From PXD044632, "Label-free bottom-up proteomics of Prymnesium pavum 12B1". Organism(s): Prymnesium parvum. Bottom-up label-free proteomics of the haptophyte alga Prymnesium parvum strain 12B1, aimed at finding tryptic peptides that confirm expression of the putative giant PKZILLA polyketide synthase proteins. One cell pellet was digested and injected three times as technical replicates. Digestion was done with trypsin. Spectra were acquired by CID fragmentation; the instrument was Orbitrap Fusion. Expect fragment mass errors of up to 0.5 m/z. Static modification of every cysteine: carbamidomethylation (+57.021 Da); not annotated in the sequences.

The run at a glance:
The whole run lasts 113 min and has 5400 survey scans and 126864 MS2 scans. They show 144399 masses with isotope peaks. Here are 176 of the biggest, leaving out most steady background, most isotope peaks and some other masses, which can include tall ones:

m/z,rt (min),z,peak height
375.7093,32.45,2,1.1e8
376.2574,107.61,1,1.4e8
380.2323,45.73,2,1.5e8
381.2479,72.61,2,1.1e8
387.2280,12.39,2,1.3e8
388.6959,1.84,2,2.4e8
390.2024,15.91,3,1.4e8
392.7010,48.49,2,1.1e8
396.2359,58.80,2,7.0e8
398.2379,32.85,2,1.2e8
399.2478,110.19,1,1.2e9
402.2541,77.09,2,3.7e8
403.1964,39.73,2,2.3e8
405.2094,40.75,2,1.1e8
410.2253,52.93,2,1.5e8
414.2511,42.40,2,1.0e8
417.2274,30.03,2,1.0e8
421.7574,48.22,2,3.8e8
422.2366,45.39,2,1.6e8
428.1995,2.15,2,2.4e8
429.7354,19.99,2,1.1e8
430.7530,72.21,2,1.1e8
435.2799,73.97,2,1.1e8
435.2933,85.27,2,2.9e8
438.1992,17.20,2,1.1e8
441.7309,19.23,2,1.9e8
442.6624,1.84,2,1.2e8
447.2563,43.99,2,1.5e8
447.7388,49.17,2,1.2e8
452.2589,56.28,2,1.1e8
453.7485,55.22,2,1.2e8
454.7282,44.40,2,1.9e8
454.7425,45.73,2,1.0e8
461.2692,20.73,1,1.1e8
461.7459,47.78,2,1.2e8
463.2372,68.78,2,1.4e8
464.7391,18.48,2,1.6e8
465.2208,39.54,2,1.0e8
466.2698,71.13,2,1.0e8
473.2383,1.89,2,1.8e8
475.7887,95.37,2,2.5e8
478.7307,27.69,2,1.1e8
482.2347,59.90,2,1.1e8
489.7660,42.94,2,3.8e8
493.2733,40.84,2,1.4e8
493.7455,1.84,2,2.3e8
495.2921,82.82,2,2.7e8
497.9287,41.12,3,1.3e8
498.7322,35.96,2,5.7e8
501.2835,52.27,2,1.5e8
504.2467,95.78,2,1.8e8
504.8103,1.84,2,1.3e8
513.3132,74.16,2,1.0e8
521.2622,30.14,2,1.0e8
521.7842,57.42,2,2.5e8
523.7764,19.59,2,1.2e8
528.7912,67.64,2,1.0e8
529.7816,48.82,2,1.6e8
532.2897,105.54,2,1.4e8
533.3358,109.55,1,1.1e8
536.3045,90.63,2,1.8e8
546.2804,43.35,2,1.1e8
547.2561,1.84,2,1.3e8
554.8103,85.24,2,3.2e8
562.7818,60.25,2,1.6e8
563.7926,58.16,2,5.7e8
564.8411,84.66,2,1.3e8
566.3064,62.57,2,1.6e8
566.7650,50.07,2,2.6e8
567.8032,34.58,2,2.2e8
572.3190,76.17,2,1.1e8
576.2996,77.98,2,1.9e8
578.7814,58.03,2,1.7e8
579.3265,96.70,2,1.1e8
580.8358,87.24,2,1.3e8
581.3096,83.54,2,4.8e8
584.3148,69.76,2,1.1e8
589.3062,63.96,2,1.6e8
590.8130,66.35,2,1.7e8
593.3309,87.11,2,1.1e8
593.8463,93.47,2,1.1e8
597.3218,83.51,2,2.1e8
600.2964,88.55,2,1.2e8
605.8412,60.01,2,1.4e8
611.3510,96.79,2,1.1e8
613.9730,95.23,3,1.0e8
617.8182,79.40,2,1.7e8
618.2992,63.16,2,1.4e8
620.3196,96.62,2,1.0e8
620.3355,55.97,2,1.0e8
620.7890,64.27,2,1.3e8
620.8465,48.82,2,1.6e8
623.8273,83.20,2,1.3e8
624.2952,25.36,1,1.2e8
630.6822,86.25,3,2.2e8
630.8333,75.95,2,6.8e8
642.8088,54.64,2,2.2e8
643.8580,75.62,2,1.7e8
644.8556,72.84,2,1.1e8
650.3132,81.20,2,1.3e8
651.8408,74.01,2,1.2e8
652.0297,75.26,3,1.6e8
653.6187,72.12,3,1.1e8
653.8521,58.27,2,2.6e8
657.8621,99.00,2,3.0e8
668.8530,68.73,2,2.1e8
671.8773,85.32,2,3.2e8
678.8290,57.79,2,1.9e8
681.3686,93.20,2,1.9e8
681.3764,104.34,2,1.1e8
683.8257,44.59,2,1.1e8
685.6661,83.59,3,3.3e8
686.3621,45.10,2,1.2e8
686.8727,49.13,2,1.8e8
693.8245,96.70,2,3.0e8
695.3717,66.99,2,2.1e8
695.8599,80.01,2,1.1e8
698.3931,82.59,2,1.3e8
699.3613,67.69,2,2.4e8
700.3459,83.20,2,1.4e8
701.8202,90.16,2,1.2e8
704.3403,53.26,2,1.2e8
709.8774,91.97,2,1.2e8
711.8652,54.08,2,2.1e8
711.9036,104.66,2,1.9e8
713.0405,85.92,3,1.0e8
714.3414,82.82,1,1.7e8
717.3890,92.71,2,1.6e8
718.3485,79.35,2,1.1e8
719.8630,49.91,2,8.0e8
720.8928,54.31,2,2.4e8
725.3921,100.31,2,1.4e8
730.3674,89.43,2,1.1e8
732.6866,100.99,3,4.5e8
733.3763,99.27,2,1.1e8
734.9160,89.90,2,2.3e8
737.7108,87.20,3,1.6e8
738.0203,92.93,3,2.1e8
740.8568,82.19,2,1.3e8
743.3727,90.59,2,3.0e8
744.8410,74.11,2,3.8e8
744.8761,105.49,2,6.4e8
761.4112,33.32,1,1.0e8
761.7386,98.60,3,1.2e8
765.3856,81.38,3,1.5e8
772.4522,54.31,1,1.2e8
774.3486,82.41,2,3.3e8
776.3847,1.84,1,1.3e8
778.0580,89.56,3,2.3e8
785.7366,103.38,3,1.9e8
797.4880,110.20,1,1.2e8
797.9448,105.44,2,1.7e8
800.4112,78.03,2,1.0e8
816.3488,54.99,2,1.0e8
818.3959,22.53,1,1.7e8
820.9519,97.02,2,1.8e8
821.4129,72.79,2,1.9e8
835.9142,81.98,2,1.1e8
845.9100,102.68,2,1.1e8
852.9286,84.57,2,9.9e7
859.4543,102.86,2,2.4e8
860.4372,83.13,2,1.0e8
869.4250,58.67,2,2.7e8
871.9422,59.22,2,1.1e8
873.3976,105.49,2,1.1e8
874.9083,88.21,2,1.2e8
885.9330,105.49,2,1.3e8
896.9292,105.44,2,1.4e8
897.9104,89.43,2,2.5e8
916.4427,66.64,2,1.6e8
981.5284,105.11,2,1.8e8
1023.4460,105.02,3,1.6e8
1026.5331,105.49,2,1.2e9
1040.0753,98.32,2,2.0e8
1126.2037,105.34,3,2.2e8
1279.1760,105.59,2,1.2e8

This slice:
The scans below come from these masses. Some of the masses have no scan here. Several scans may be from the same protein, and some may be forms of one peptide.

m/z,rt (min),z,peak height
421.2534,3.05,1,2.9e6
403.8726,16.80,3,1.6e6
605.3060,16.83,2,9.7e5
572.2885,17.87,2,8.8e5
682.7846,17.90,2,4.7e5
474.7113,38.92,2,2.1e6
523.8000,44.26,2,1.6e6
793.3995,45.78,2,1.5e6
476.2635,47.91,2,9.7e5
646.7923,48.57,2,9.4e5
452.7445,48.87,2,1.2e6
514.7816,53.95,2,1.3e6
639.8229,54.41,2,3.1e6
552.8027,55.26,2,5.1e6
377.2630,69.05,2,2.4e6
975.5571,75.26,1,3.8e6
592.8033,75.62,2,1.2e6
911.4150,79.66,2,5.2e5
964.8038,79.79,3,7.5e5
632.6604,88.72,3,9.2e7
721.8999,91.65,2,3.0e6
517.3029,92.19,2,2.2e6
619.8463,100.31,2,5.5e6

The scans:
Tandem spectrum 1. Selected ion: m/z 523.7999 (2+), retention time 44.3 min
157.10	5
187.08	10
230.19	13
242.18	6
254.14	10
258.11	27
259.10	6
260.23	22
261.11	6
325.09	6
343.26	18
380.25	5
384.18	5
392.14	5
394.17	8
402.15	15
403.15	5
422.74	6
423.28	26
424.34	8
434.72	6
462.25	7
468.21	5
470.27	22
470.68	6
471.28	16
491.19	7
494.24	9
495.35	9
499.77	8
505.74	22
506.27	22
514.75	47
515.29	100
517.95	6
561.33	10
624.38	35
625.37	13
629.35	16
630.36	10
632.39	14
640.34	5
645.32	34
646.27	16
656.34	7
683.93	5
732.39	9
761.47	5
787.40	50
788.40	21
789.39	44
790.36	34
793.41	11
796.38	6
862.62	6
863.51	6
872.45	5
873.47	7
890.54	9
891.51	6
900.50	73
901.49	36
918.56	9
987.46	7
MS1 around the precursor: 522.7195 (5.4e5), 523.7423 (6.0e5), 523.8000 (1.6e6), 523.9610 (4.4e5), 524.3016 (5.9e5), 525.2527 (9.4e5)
Likeliest peptide: RPLQEYLK, probability 99%
Marked peaks: 242.18 = y2-H2O+ | 254.14 = b2+ | 260.23 = y2+ | 423.28 = y3+ | 424.34 = y3+ 13C | 495.35 = b4+ | 515.29 = parent-H2O++ | 624.38 = b5+ | 625.37 = b5+ 13C | 787.40 = b6+ | 788.40 = b6+ 13C | 793.41 = y6+ | 873.47 = y7-NH3+ | 890.54 = y7+ | 891.51 = y7+ 13C | 900.50 = b7+ | 901.49 = b7+ 13C

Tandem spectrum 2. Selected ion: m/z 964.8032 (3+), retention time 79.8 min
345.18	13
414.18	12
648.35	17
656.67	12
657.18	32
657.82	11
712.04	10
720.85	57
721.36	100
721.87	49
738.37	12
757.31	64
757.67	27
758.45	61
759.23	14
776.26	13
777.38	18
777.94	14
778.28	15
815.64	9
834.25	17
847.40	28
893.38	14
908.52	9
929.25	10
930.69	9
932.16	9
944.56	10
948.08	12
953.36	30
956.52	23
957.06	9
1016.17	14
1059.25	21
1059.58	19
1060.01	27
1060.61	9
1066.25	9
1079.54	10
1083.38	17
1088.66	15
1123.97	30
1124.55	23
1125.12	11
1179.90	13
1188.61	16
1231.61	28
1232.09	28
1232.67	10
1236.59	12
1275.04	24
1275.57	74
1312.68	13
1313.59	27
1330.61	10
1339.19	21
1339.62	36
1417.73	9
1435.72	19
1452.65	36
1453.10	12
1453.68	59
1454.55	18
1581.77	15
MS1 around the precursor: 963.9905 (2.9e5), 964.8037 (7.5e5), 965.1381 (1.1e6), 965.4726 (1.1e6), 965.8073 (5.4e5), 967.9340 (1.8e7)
Likeliest peptide: SEGASSQESTDFLIKPQQTTPPLDTSK, probability 90%
Marked peaks: 345.18 = b4+ | 414.18 = b5-H2O+ | 657.18 = y12++ | 712.04 = y13-H2O++ | 721.36 = y13++ | 757.31 = y7+ | 776.26 = b8+ | 777.38 = y14++ | 834.25 = y15++ | 1059.25 = y19++ | 1079.54 = b11+ | 1123.97 = y20++ | 1231.61 = y22++ | 1275.04 = y23++ | 1312.68 = y12+ | 1339.62 = b13+ | 1452.65 = b14+

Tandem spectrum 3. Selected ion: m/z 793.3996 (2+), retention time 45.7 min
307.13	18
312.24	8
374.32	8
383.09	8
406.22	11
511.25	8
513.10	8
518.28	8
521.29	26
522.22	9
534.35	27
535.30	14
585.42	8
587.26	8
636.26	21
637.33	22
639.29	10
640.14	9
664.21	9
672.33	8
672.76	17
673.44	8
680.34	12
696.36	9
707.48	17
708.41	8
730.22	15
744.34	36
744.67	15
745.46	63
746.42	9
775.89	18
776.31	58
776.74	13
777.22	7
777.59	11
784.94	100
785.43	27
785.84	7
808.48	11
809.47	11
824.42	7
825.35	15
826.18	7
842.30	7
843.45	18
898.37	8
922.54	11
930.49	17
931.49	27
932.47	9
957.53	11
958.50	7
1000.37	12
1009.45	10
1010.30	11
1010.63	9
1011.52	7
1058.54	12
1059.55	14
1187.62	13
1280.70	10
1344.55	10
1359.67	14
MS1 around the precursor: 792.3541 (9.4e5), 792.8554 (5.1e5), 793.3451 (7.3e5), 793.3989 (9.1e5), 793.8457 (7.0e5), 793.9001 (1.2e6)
Likeliest peptide: QVTAQQGEPIGAVCK, probability 99%
Marked peaks: 307.13 = y2+ | 312.24 = b3-NH3+ | 383.09 = b4-NH3+ | 406.22 = y3+ | 511.25 = b5-NH3+ | 534.35 = y5+ | 639.29 = b6-NH3+ | 696.36 = b7-NH3+ | 744.34 = y7+ | 824.42 = b8-H2O+ | 825.35 = b8-NH3+ | 826.18 = b8-NH3+ 13C | 842.30 = b8+ | 922.54 = b9-NH3+ | 930.49 = y9+ | 1058.54 = y10+

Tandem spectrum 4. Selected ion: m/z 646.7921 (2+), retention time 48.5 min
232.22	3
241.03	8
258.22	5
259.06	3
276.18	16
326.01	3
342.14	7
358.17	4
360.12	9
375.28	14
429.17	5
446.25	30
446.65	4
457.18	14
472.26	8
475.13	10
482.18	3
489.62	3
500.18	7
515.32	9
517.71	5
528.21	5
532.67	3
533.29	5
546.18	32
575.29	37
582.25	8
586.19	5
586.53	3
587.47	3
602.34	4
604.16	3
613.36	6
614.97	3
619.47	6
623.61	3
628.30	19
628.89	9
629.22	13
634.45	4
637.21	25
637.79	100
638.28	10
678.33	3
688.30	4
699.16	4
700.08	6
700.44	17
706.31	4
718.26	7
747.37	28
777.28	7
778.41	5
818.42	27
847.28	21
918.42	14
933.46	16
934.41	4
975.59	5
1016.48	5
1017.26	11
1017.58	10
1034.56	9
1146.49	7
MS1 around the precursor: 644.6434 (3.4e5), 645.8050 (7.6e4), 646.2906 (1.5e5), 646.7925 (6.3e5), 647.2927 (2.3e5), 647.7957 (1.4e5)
Likeliest peptide: [+42.0106]-SETDATAEAVEK, probability 99%
Marked peaks: 241.03 = b2-H2O+ | 258.22 = y2-H2O+ | 276.18 = y2+ | 342.14 = b3-H2O+ | 358.17 = y3-NH3+ | 360.12 = b3+ | 375.28 = y3+ | 429.17 = y4-NH3+ | 446.25 = y4+ | 457.18 = b4-H2O+ | 475.13 = b4+ | 517.71 = y10++ | 528.21 = b5-H2O+ | 546.18 = b5+ | 575.29 = y5+ | 582.25 = y11++ | 628.30 = y6-H2O+ | 637.79 = parent-H2O++ | 718.26 = b7+ | 747.37 = y7+ | 818.42 = y8+ | 847.28 = b8+ | 918.42 = b9+ | 933.46 = y9+ | 934.41 = y9+ 13C | 1016.48 = y10-H2O+ | 1034.56 = y10+

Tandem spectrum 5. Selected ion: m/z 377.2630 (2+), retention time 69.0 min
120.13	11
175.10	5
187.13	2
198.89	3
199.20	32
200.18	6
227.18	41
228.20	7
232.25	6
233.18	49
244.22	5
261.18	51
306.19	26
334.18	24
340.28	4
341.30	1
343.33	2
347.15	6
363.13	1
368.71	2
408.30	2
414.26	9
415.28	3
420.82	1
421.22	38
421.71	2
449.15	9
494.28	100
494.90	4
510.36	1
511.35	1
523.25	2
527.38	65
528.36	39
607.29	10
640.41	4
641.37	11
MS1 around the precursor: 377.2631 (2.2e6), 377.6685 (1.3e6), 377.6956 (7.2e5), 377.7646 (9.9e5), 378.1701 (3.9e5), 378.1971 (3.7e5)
Likeliest peptide: LLLAVPK, probability 99%
Marked peaks: 199.20 = a2+ | 227.18 = b2+ | 244.22 = y2+ | 340.28 = b3+ | 343.33 = y3+ | 414.26 = y4+ | 415.28 = y4+ 13C | 527.38 = y5+ | 607.29 = b6+ | 640.41 = y6+

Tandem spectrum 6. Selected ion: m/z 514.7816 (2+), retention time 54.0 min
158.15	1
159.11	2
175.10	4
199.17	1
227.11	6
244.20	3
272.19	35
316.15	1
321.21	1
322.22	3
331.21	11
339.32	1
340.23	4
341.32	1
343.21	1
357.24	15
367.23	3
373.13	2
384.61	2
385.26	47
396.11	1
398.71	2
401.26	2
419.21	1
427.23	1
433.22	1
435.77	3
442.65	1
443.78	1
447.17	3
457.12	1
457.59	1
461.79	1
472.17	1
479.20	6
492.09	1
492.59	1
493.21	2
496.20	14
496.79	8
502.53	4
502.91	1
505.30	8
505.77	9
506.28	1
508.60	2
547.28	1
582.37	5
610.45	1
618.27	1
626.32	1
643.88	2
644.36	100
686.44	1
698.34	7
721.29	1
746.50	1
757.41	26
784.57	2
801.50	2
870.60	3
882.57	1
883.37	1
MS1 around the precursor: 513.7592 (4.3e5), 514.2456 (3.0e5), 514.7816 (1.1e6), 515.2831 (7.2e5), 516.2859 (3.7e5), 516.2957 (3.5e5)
Likeliest peptide: TGLLPTDPSK, probability 99%
Marked peaks: 244.20 = a3+ | 272.19 = b3+ | 331.21 = y3+ | 357.24 = a4+ | 367.23 = b4-H2O+ | 385.26 = b4+ | 435.77 = y8++ | 505.77 = parent-H2O++ | 644.36 = y6+ | 698.34 = b7+ | 757.41 = y7+ | 870.60 = y8+

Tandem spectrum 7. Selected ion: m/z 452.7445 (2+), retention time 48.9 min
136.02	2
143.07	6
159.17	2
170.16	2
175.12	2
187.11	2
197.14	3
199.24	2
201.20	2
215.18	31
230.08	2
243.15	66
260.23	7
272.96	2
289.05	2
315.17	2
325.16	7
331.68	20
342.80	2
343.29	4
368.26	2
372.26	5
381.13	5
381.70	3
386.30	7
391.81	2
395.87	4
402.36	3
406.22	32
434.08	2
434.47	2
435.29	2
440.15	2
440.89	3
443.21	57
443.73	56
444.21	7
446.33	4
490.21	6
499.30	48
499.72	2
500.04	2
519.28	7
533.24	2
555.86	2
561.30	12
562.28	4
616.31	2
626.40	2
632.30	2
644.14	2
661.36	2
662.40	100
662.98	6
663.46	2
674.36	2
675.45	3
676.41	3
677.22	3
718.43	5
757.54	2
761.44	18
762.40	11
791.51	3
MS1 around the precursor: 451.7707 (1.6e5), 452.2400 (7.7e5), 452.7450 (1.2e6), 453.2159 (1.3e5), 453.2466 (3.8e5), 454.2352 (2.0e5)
Likeliest peptide: LEYPINR, probability 95%
Marked peaks: 175.12 = y1+ | 215.18 = a2+ | 243.15 = b2+ | 289.05 = y2+ | 331.68 = y5++ | 402.36 = y3+ | 406.22 = b3+ | 443.73 = parent-H2O++ | 499.30 = y4+ | 616.31 = b5+ | 662.40 = y5+ | 791.51 = y6+

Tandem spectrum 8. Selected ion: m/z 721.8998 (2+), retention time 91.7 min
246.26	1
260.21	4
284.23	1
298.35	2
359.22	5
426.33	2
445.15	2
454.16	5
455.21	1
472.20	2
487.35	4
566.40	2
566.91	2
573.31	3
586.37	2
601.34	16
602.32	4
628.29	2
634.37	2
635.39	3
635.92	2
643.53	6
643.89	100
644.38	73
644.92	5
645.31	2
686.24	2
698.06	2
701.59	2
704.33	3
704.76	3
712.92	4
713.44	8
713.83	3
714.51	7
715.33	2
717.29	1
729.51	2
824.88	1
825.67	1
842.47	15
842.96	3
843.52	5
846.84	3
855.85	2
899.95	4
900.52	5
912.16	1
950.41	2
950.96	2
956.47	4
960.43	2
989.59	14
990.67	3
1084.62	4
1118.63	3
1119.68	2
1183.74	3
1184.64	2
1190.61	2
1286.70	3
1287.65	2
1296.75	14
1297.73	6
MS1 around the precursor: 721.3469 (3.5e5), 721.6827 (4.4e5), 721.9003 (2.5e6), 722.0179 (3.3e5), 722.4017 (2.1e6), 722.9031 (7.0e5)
Likeliest peptide: GVPAEFQLNQVIK, probability 99%
Marked peaks: 260.21 = y2+ | 359.22 = y3+ | 426.33 = a5+ | 454.16 = b5+ | 455.21 = b5+ 13C | 487.35 = y4+ | 573.31 = a6+ | 601.34 = y5+ or b6+ | 643.89 = y11++ | 712.92 = parent-H2O++ | 842.47 = b8+ or y7+ | 956.47 = b9+ | 989.59 = y8+ | 990.67 = y8+ 13C | 1084.62 = b10+ | 1118.63 = y9+ | 1119.68 = y9+ 13C | 1183.74 = b11+ | 1184.64 = b11+ 13C | 1286.70 = y11+ | 1287.65 = y11+ 13C | 1296.75 = b12+ | 1297.73 = b12+ 13C

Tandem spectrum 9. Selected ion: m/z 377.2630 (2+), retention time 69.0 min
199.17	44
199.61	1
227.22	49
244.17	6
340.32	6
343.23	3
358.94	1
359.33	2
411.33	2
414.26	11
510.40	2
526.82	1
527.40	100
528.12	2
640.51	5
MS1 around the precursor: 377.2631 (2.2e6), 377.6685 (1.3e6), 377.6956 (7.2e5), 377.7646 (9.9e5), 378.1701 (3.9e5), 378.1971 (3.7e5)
The same precursor as scan 5 and at about the same time. Recurring here: that scan's b2+, b3+, y2+, y3+, y4+, y5+ and y6+.
Likeliest peptide: LLLAVPK, probability 99%
Marked peaks: 199.17 = a2+ | 227.22 = b2+ | 244.17 = y2+ | 340.32 = b3+ | 343.23 = y3+ | 411.33 = b4+ | 414.26 = y4+ | 527.40 = y5+ | 640.51 = y6+

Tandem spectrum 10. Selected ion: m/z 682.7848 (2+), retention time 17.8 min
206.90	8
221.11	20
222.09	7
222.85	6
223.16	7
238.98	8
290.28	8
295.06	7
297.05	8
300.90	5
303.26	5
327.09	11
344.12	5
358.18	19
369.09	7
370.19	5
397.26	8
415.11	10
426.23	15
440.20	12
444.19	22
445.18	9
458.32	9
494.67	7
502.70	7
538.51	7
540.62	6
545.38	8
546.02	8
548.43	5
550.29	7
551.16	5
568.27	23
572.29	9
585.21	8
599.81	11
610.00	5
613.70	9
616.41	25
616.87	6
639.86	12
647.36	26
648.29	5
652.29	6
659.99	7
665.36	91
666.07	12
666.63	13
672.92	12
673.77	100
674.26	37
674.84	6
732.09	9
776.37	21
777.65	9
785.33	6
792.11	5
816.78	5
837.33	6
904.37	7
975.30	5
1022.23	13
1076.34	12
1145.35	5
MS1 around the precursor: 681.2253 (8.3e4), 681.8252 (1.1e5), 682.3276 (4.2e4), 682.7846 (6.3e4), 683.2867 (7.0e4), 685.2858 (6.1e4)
Likeliest peptide: QCTAQCASDAPR, probability 99%
Marked peaks: 440.20 = y4-H2O+ | 444.19 = b4-NH3+ | 445.18 = b4-NH3+ 13C | 458.32 = y4+ | 545.38 = y5+ | 572.29 = b5-NH3+ | 616.41 = y6+ | 673.77 = parent-H2O++ | 776.37 = y7+ | 904.37 = y8+ | 1022.23 = b9+ | 1076.34 = y10+ or b10-NH3+

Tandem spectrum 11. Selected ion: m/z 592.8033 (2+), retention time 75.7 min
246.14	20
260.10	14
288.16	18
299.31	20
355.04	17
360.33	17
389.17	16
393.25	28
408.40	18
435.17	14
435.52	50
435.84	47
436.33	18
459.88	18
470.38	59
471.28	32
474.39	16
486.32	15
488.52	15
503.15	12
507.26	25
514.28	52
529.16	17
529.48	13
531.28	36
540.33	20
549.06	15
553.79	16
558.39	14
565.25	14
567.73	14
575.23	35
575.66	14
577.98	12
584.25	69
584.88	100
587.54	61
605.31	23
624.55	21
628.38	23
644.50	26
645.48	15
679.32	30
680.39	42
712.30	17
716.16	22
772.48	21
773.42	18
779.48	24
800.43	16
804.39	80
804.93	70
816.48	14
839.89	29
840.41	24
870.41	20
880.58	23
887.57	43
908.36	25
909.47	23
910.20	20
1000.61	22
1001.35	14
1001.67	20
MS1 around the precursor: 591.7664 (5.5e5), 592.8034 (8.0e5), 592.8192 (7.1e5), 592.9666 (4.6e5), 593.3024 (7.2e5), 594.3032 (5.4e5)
Likeliest peptide: no peptide assigned

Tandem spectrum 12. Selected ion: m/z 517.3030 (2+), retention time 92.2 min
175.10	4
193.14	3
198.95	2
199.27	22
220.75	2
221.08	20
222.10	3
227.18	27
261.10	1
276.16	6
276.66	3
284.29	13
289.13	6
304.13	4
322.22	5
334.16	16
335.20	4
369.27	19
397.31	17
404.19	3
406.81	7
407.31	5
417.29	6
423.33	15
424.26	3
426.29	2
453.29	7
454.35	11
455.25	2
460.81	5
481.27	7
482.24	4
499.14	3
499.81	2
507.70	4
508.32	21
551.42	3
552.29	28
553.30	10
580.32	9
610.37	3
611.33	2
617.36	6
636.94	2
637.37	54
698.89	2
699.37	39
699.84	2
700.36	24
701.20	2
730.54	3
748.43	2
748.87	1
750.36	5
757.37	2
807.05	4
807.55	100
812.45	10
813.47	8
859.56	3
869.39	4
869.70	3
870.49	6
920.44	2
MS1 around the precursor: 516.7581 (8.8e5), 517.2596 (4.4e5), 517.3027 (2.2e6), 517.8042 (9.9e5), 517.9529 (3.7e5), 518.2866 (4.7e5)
Likeliest peptide: LLGLGYLER, probability 99%
Marked peaks: 175.10 = y1+ | 199.27 = a2+ | 227.18 = b2+ | 284.29 = b3+ | 304.13 = y2+ | 369.27 = a4+ | 397.31 = b4+ | 417.29 = y3+ | 454.35 = b5+ | 455.25 = b5+ 13C | 460.81 = y8++ | 508.32 = parent-H2O++ | 580.32 = y4+ | 617.36 = b6+ | 637.37 = y5+ | 730.54 = b7+ | 750.36 = y6+ | 807.55 = y7+ | 859.56 = b8+

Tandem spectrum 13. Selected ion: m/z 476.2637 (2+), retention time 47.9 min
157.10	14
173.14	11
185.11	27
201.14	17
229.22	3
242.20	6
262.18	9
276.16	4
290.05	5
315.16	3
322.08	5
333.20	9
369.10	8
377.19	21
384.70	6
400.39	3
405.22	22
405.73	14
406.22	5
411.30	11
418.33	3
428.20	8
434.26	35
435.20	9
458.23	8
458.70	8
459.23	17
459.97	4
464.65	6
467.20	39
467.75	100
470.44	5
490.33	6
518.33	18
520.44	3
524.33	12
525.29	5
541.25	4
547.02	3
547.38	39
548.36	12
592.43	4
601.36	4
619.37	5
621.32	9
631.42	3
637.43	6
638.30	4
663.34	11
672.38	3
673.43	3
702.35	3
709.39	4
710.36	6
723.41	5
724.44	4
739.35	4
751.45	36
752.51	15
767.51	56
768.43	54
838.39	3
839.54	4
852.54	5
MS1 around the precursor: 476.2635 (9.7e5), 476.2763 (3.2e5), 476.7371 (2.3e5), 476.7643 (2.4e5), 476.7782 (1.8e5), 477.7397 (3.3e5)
Likeliest peptide: LAGYLTASR, probability 99%
Marked peaks: 157.10 = y1-H2O+ or a2+ | 185.11 = b2+ | 242.20 = b3+ | 262.18 = y2+ | 315.16 = y3-H2O+ | 333.20 = y3+ | 377.19 = a4+ | 405.22 = b4+ | 434.26 = y4+ | 435.20 = y4+ 13C | 467.75 = parent-H2O++ | 490.33 = a5+ | 518.33 = b5+ | 547.38 = y5+ | 548.36 = y5+ 13C | 601.36 = b6-H2O+ | 619.37 = b6+ | 672.38 = b7-H2O+ | 710.36 = y6+ | 767.51 = y7+ | 838.39 = y8+

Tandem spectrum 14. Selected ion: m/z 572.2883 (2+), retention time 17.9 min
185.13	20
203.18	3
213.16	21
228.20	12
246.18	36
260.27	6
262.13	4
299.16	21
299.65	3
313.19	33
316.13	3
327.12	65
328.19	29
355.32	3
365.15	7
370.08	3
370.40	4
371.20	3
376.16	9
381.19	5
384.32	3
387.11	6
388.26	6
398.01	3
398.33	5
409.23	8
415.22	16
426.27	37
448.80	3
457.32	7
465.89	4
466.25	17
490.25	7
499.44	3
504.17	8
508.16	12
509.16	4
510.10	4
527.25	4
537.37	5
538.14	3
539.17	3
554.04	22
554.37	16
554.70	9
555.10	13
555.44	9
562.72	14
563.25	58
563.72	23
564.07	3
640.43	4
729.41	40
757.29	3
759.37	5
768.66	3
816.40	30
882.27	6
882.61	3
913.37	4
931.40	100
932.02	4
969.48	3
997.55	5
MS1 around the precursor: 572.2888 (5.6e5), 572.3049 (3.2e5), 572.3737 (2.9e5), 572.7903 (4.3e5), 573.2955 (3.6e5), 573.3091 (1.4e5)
Likeliest peptide: VIDSPQQNSR, probability 99%
Marked peaks: 185.13 = a2+ | 213.16 = b2+ | 262.13 = y2+ | 328.19 = b3+ | 365.15 = y6++ | 376.16 = y3+ | 415.22 = b4+ | 466.25 = y8++ | 504.17 = y4+ | 563.25 = parent-H2O++ | 640.43 = b6+ | 729.41 = y6+ | 816.40 = y7+ | 913.37 = y8-H2O+ | 931.40 = y8+ | 969.48 = b9+

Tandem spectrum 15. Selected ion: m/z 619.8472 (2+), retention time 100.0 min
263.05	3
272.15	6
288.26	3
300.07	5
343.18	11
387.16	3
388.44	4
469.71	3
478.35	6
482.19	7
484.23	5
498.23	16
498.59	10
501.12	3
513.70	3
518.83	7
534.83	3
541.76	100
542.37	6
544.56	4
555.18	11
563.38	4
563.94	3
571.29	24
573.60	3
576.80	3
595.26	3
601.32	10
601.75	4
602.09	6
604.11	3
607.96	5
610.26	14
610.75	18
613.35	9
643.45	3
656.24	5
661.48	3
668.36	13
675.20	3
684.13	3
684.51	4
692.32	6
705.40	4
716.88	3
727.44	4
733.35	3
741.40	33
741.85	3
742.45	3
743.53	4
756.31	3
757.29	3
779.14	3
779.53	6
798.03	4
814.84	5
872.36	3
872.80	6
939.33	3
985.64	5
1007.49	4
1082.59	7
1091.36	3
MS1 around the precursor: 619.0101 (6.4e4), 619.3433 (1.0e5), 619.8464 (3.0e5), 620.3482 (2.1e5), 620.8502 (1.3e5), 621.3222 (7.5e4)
Likeliest peptide: GVPLMGLPELGR, probability 99%
Marked peaks: 343.18 = y6++ | 498.23 = b5+ | 541.76 = y10++ | 555.18 = b6+ | 571.29 = y5+ | 610.75 = parent-H2O++ | 668.36 = b7+ | 741.40 = y7+ | 872.36 = y8+ | 1007.49 = b10+ | 1082.59 = y10+

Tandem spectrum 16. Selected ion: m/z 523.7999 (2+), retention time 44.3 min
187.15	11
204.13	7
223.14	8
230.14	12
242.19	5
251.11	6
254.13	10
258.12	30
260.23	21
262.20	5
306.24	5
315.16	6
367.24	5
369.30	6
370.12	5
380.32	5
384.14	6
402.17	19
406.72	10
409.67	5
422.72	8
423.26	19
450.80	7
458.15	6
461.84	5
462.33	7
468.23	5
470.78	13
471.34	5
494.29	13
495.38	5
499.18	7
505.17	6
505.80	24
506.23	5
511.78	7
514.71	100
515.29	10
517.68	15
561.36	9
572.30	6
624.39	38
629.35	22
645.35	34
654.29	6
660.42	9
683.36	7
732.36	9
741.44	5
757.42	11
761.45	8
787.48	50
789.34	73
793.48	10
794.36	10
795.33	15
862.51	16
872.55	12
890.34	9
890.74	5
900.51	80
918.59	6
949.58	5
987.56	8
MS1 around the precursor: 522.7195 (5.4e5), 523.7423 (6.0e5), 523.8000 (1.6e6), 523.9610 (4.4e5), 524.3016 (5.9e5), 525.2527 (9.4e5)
The same precursor as scan 1 and at about the same time. Shared peaks include scan 1's b2+, b4+, b5+, b6+, b7+, y2+, y3+ and y6+.
Likeliest peptide: RPLQEYLK, probability 99%
Marked peaks: 242.19 = y2-H2O+ | 254.13 = b2+ | 260.23 = y2+ | 367.24 = b3+ | 423.26 = y3+ | 495.38 = b4+ | 514.71 = parent-H2O++ | 624.39 = b5+ | 787.48 = b6+ | 793.48 = y6+ | 872.55 = y7-H2O+ or a7+ | 900.51 = b7+

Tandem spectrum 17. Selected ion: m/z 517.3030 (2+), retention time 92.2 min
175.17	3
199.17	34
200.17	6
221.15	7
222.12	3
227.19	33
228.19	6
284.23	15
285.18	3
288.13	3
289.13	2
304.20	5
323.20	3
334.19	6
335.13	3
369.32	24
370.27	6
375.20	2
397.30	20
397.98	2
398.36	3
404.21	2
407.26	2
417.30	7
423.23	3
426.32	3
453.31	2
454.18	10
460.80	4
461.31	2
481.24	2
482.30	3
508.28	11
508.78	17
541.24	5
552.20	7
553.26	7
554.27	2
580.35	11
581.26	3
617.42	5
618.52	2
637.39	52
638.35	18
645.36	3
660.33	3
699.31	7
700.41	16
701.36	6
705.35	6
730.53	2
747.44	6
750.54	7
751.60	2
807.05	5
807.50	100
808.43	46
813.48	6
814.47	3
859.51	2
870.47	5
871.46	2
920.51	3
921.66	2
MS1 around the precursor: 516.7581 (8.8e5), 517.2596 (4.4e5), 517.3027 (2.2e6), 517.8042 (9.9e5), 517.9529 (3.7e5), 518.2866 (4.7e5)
Same precursor as scan 12 and at about the same time. The peaks in common include scan 12's y1+, y2+, y3+, y4+, y5+, y6+, y7+ and y8++.
Likeliest peptide: LLGLGYLER, probability 99%
Marked peaks: 175.17 = y1+ | 199.17 = a2+ | 227.19 = b2+ | 284.23 = b3+ | 304.20 = y2+ | 369.32 = a4+ | 397.30 = b4+ | 417.30 = y3+ | 426.32 = a5+ | 454.18 = b5+ | 460.80 = y8++ | 508.28 = parent-H2O++ | 580.35 = y4+ | 581.26 = y4+ 13C | 617.42 = b6+ | 618.52 = b6+ 13C | 637.39 = y5+ | 638.35 = y5+ 13C | 730.53 = b7+ | 750.54 = y6+ | 751.60 = y6+ 13C | 807.50 = y7+ | 808.43 = y7+ 13C | 859.51 = b8+ | 920.51 = y8+

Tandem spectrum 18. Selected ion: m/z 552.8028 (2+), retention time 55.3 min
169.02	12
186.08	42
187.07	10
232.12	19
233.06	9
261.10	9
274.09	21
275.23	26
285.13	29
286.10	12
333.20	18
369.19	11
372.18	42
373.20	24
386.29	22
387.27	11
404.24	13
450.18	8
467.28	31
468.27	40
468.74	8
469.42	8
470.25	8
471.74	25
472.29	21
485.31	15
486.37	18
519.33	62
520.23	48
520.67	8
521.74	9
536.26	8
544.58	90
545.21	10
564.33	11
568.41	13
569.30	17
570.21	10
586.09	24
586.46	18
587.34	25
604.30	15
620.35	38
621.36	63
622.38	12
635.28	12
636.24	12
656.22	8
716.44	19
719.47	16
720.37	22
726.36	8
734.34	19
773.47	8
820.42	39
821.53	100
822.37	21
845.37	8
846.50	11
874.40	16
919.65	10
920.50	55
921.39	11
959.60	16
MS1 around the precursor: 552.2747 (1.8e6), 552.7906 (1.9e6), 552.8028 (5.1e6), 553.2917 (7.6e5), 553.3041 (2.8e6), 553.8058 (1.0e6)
Likeliest peptide: GQVTVTFPQK, probability 99%
Marked peaks: 169.02 = b2-NH3+ | 186.08 = b2+ | 275.23 = y2+ | 285.13 = b3+ | 369.19 = b4-NH3+ | 372.18 = y3+ | 386.29 = b4+ | 467.28 = b5-H2O+ | 468.27 = b5-NH3+ | 485.31 = b5+ | 519.33 = y4+ | 569.30 = b6-NH3+ | 586.46 = b6+ | 620.35 = y5+ | 716.44 = b7-NH3+ | 719.47 = y6+ | 820.42 = y7+ | 919.65 = y8+

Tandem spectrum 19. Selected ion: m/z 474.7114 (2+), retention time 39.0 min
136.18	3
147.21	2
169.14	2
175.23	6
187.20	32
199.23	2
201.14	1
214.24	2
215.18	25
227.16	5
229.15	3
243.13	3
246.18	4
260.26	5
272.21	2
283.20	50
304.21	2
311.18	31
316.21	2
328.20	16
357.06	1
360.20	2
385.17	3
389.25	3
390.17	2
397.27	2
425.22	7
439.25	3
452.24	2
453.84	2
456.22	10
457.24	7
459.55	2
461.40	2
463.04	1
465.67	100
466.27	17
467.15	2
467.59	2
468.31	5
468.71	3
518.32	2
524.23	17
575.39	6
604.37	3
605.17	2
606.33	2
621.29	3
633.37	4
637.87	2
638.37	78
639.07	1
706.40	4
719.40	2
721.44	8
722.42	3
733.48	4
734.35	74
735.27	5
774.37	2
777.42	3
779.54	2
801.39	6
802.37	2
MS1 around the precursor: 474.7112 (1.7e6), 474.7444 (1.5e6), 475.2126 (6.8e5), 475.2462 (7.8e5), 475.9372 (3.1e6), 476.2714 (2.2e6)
Likeliest peptide: FYNGYER, probability 99%
Marked peaks: 136.18 = Imm-Y | 175.23 = y1+ | 283.20 = a2+ | 311.18 = b2+ | 425.22 = b3+ | 465.67 = parent-H2O++ | 524.23 = y4+ | 621.29 = y5-NH3+ | 638.37 = y5+ | 801.39 = y6+ | 802.37 = y6+ 13C

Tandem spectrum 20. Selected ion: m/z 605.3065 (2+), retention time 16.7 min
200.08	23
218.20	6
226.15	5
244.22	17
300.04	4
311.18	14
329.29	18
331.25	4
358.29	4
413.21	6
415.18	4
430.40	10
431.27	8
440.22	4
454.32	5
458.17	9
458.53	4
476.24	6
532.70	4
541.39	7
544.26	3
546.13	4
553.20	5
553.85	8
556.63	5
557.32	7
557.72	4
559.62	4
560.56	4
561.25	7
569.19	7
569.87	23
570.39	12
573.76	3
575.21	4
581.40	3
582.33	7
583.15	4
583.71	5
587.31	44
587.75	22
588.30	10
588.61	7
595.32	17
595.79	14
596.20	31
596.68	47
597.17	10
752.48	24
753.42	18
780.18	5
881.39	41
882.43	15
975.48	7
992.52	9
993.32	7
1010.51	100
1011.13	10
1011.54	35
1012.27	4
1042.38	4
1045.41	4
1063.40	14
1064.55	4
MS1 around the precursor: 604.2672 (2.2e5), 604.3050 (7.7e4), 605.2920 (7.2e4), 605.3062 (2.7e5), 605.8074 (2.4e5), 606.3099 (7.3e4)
Likeliest peptide: AKEEGNSYLAK, probability 99%
Marked peaks: 200.08 = b2+ | 218.20 = y2+ | 311.18 = b3-H2O+ | 329.29 = b3+ | 331.25 = y3+ | 430.40 = a4+ | 440.22 = b4-H2O+ | 458.17 = b4+ | 476.24 = y4-H2O+ | 569.87 = y10++ | 581.40 = y5+ | 596.68 = parent-H2O++ | 752.48 = y7+ | 881.39 = y8+ | 882.43 = y8+ 13C | 975.48 = b9-NH3+ | 992.52 = b9+ | 993.32 = b9+ 13C | 1010.51 = y9+ | 1045.41 = b10-H2O+ | 1063.40 = b10+ | 1064.55 = b10+ 13C

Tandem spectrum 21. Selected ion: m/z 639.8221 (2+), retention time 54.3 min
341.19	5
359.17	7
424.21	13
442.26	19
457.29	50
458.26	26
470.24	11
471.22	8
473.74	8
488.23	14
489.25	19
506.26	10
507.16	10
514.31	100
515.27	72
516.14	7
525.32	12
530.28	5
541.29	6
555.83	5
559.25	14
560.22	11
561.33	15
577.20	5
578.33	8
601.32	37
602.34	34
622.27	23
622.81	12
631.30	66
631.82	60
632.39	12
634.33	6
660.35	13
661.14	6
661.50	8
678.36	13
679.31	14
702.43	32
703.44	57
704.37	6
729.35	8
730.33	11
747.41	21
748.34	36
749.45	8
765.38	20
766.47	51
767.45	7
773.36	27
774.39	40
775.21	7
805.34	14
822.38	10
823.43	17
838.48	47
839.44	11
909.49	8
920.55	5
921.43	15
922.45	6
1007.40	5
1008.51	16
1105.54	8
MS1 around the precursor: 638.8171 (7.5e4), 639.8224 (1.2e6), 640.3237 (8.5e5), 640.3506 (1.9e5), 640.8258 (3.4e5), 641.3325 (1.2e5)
Likeliest peptide: GTISFATSGPNAR, probability 99%
Marked peaks: 341.19 = b4-H2O+ | 359.17 = b4+ | 457.29 = y4+ | 488.23 = b5-H2O+ | 506.26 = b5+ | 514.31 = y5+ | 559.25 = b6-H2O+ | 577.20 = b6+ | 601.32 = y6+ | 631.30 = parent-H2O++ | 660.35 = b7-H2O+ | 678.36 = b7+ | 702.43 = y7+ | 747.41 = b8-H2O+ | 765.38 = b8+ | 773.36 = y8+ | 822.38 = b9+ | 920.55 = y9+ | 1007.40 = y10+

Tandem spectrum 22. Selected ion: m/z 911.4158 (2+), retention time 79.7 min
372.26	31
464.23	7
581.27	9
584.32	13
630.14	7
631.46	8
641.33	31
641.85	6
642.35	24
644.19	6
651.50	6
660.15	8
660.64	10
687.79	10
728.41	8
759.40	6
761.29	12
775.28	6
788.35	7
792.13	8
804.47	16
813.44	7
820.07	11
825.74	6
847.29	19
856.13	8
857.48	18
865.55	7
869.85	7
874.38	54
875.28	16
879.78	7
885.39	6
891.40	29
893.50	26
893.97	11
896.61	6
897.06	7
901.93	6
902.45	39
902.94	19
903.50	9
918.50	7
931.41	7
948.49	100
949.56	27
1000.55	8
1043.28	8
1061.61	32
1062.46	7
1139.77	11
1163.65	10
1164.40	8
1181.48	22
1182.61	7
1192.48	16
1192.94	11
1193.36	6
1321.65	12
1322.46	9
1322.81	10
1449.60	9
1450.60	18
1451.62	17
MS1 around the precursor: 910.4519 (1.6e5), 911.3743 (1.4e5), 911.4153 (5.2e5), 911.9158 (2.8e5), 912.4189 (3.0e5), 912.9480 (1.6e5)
Likeliest peptide: VDSAQEMLGSYGPDPQK, probability 99%
Marked peaks: 372.26 = y3+ | 584.32 = y5+ | 630.14 = b6+ | 641.33 = y6+ | 761.29 = b7+ | 804.47 = y7+ | 857.48 = b8-NH3+ | 874.38 = b8+ | 875.28 = b8+ 13C | 891.40 = y8+ | 902.45 = parent-H2O++ | 948.49 = y9+ | 949.56 = y9+ 13C | 1000.55 = b10-H2O+ | 1061.61 = y10+ | 1062.46 = y10+ 13C | 1181.48 = b11+ | 1182.61 = b11+ 13C | 1192.48 = y11+ | 1321.65 = y12+ | 1322.46 = y12+ 13C | 1449.60 = y13+ | 1450.60 = b14+ | 1451.62 = b14+ 13C

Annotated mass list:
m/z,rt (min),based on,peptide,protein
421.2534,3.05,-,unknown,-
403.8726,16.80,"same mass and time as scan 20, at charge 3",AKEEGNSYLAK,Peptidyl-prolyl cis-trans isomerase (A0AB34IMU9)
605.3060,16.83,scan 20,AKEEGNSYLAK,Peptidyl-prolyl cis-trans isomerase (A0AB34IMU9)
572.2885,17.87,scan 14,VIDSPQQNSR,arginine--tRNA ligase (A0AB34IFZ3)
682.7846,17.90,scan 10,QCTAQCASDAPR,Leishmanolysin-like peptidase (A0AB34ITW1)
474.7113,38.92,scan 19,FYNGYER,Peptidyl-prolyl cis-trans isomerase (A0AB34IMU9)
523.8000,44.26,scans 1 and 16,RPLQEYLK,Uncharacterized protein (A0AB34K166)
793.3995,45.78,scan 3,QVTAQQGEPIGAVCK,2Fe-2S ferredoxin-type domain-containing protein (A0AB34J7E1)
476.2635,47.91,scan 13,LAGYLTASR,ATP phosphoribosyltransferase (A0AB34JV81)
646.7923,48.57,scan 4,[+42.0106]-SETDATAEAVEK,Rho GDP-dissociation inhibitor (A0AB34J9T0)
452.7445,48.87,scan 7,LEYPINR,Glutathione transferase (A0AB34J249)
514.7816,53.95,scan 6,TGLLPTDPSK,Glutathione transferase (A0AB34J249)
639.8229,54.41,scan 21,GTISFATSGPNAR,Peptidyl-prolyl cis-trans isomerase (A0AB34IMU9)
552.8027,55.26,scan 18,GQVTVTFPQK,2Fe-2S ferredoxin-type domain-containing protein (A0AB34J7E1)
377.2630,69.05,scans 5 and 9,LLLAVPK,ATP phosphoribosyltransferase (A0AB34JV81)
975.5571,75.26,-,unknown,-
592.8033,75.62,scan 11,unknown,-
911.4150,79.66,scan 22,VDSAQEMLGSYGPDPQK,Rho GDP-dissociation inhibitor (A0AB34J9T0)
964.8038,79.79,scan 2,SEGASSQESTDFLIKPQQTTPPLDTSK,Uncharacterized protein (A0AB34K166)
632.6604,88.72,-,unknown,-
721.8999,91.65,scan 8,GVPAEFQLNQVIK,peptidylprolyl isomerase (A0AB34JSE2)
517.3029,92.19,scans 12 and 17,LLGLGYLER,arginine--tRNA ligase (A0AB34IFZ3)
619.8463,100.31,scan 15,GVPLMGLPELGR,Leishmanolysin-like peptidase (A0AB34ITW1)

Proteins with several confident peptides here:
- Scans 1, 2 and 16: 2 peptides of Uncharacterized protein (AB1Y20_015539, A0AB34K166). These scans cover residues 14-40 and 70-77 of its 462 residues.
- Scans 3 and 18: 2 peptides of 2Fe-2S ferredoxin-type domain-containing protein (AB1Y20_003719, A0AB34J7E1). These scans cover residues 70-79 and 83-97 of its 148 residues.
- Scans 4 and 22: 2 peptides of Rho GDP-dissociation inhibitor (AB1Y20_002617, A0AB34J9T0). These scans cover residues 2-13 and 130-146 of its 198 residues.
- Scans 5, 9 and 13: 2 peptides of ATP phosphoribosyltransferase (AB1Y20_020429, A0AB34JV81). These scans cover residues 53-59 and 255-263 of its 338 residues.
- Scans 6 and 7: 2 peptides of Glutathione transferase (AB1Y20_006042, A0AB34J249). These scans cover residues 152-161 and 194-200 of its 315 residues.
- Scans 10 and 15: 2 peptides of Leishmanolysin-like peptidase (AB1Y20_010821, A0AB34ITW1). These scans cover residues 356-367 and 486-497 of its 884 residues.
- Scans 12, 14 and 17: 2 peptides of arginine--tRNA ligase (AB1Y20_016477, A0AB34IFZ3). These scans cover residues 626-635 and 652-660 of its 661 residues.
- Scans 19, 20 and 21: 3 peptides of Peptidyl-prolyl cis-trans isomerase (AB1Y20_011971, A0AB34IMU9). These scans cover residues 91-103, 138-144 and 152-162 of its 176 residues.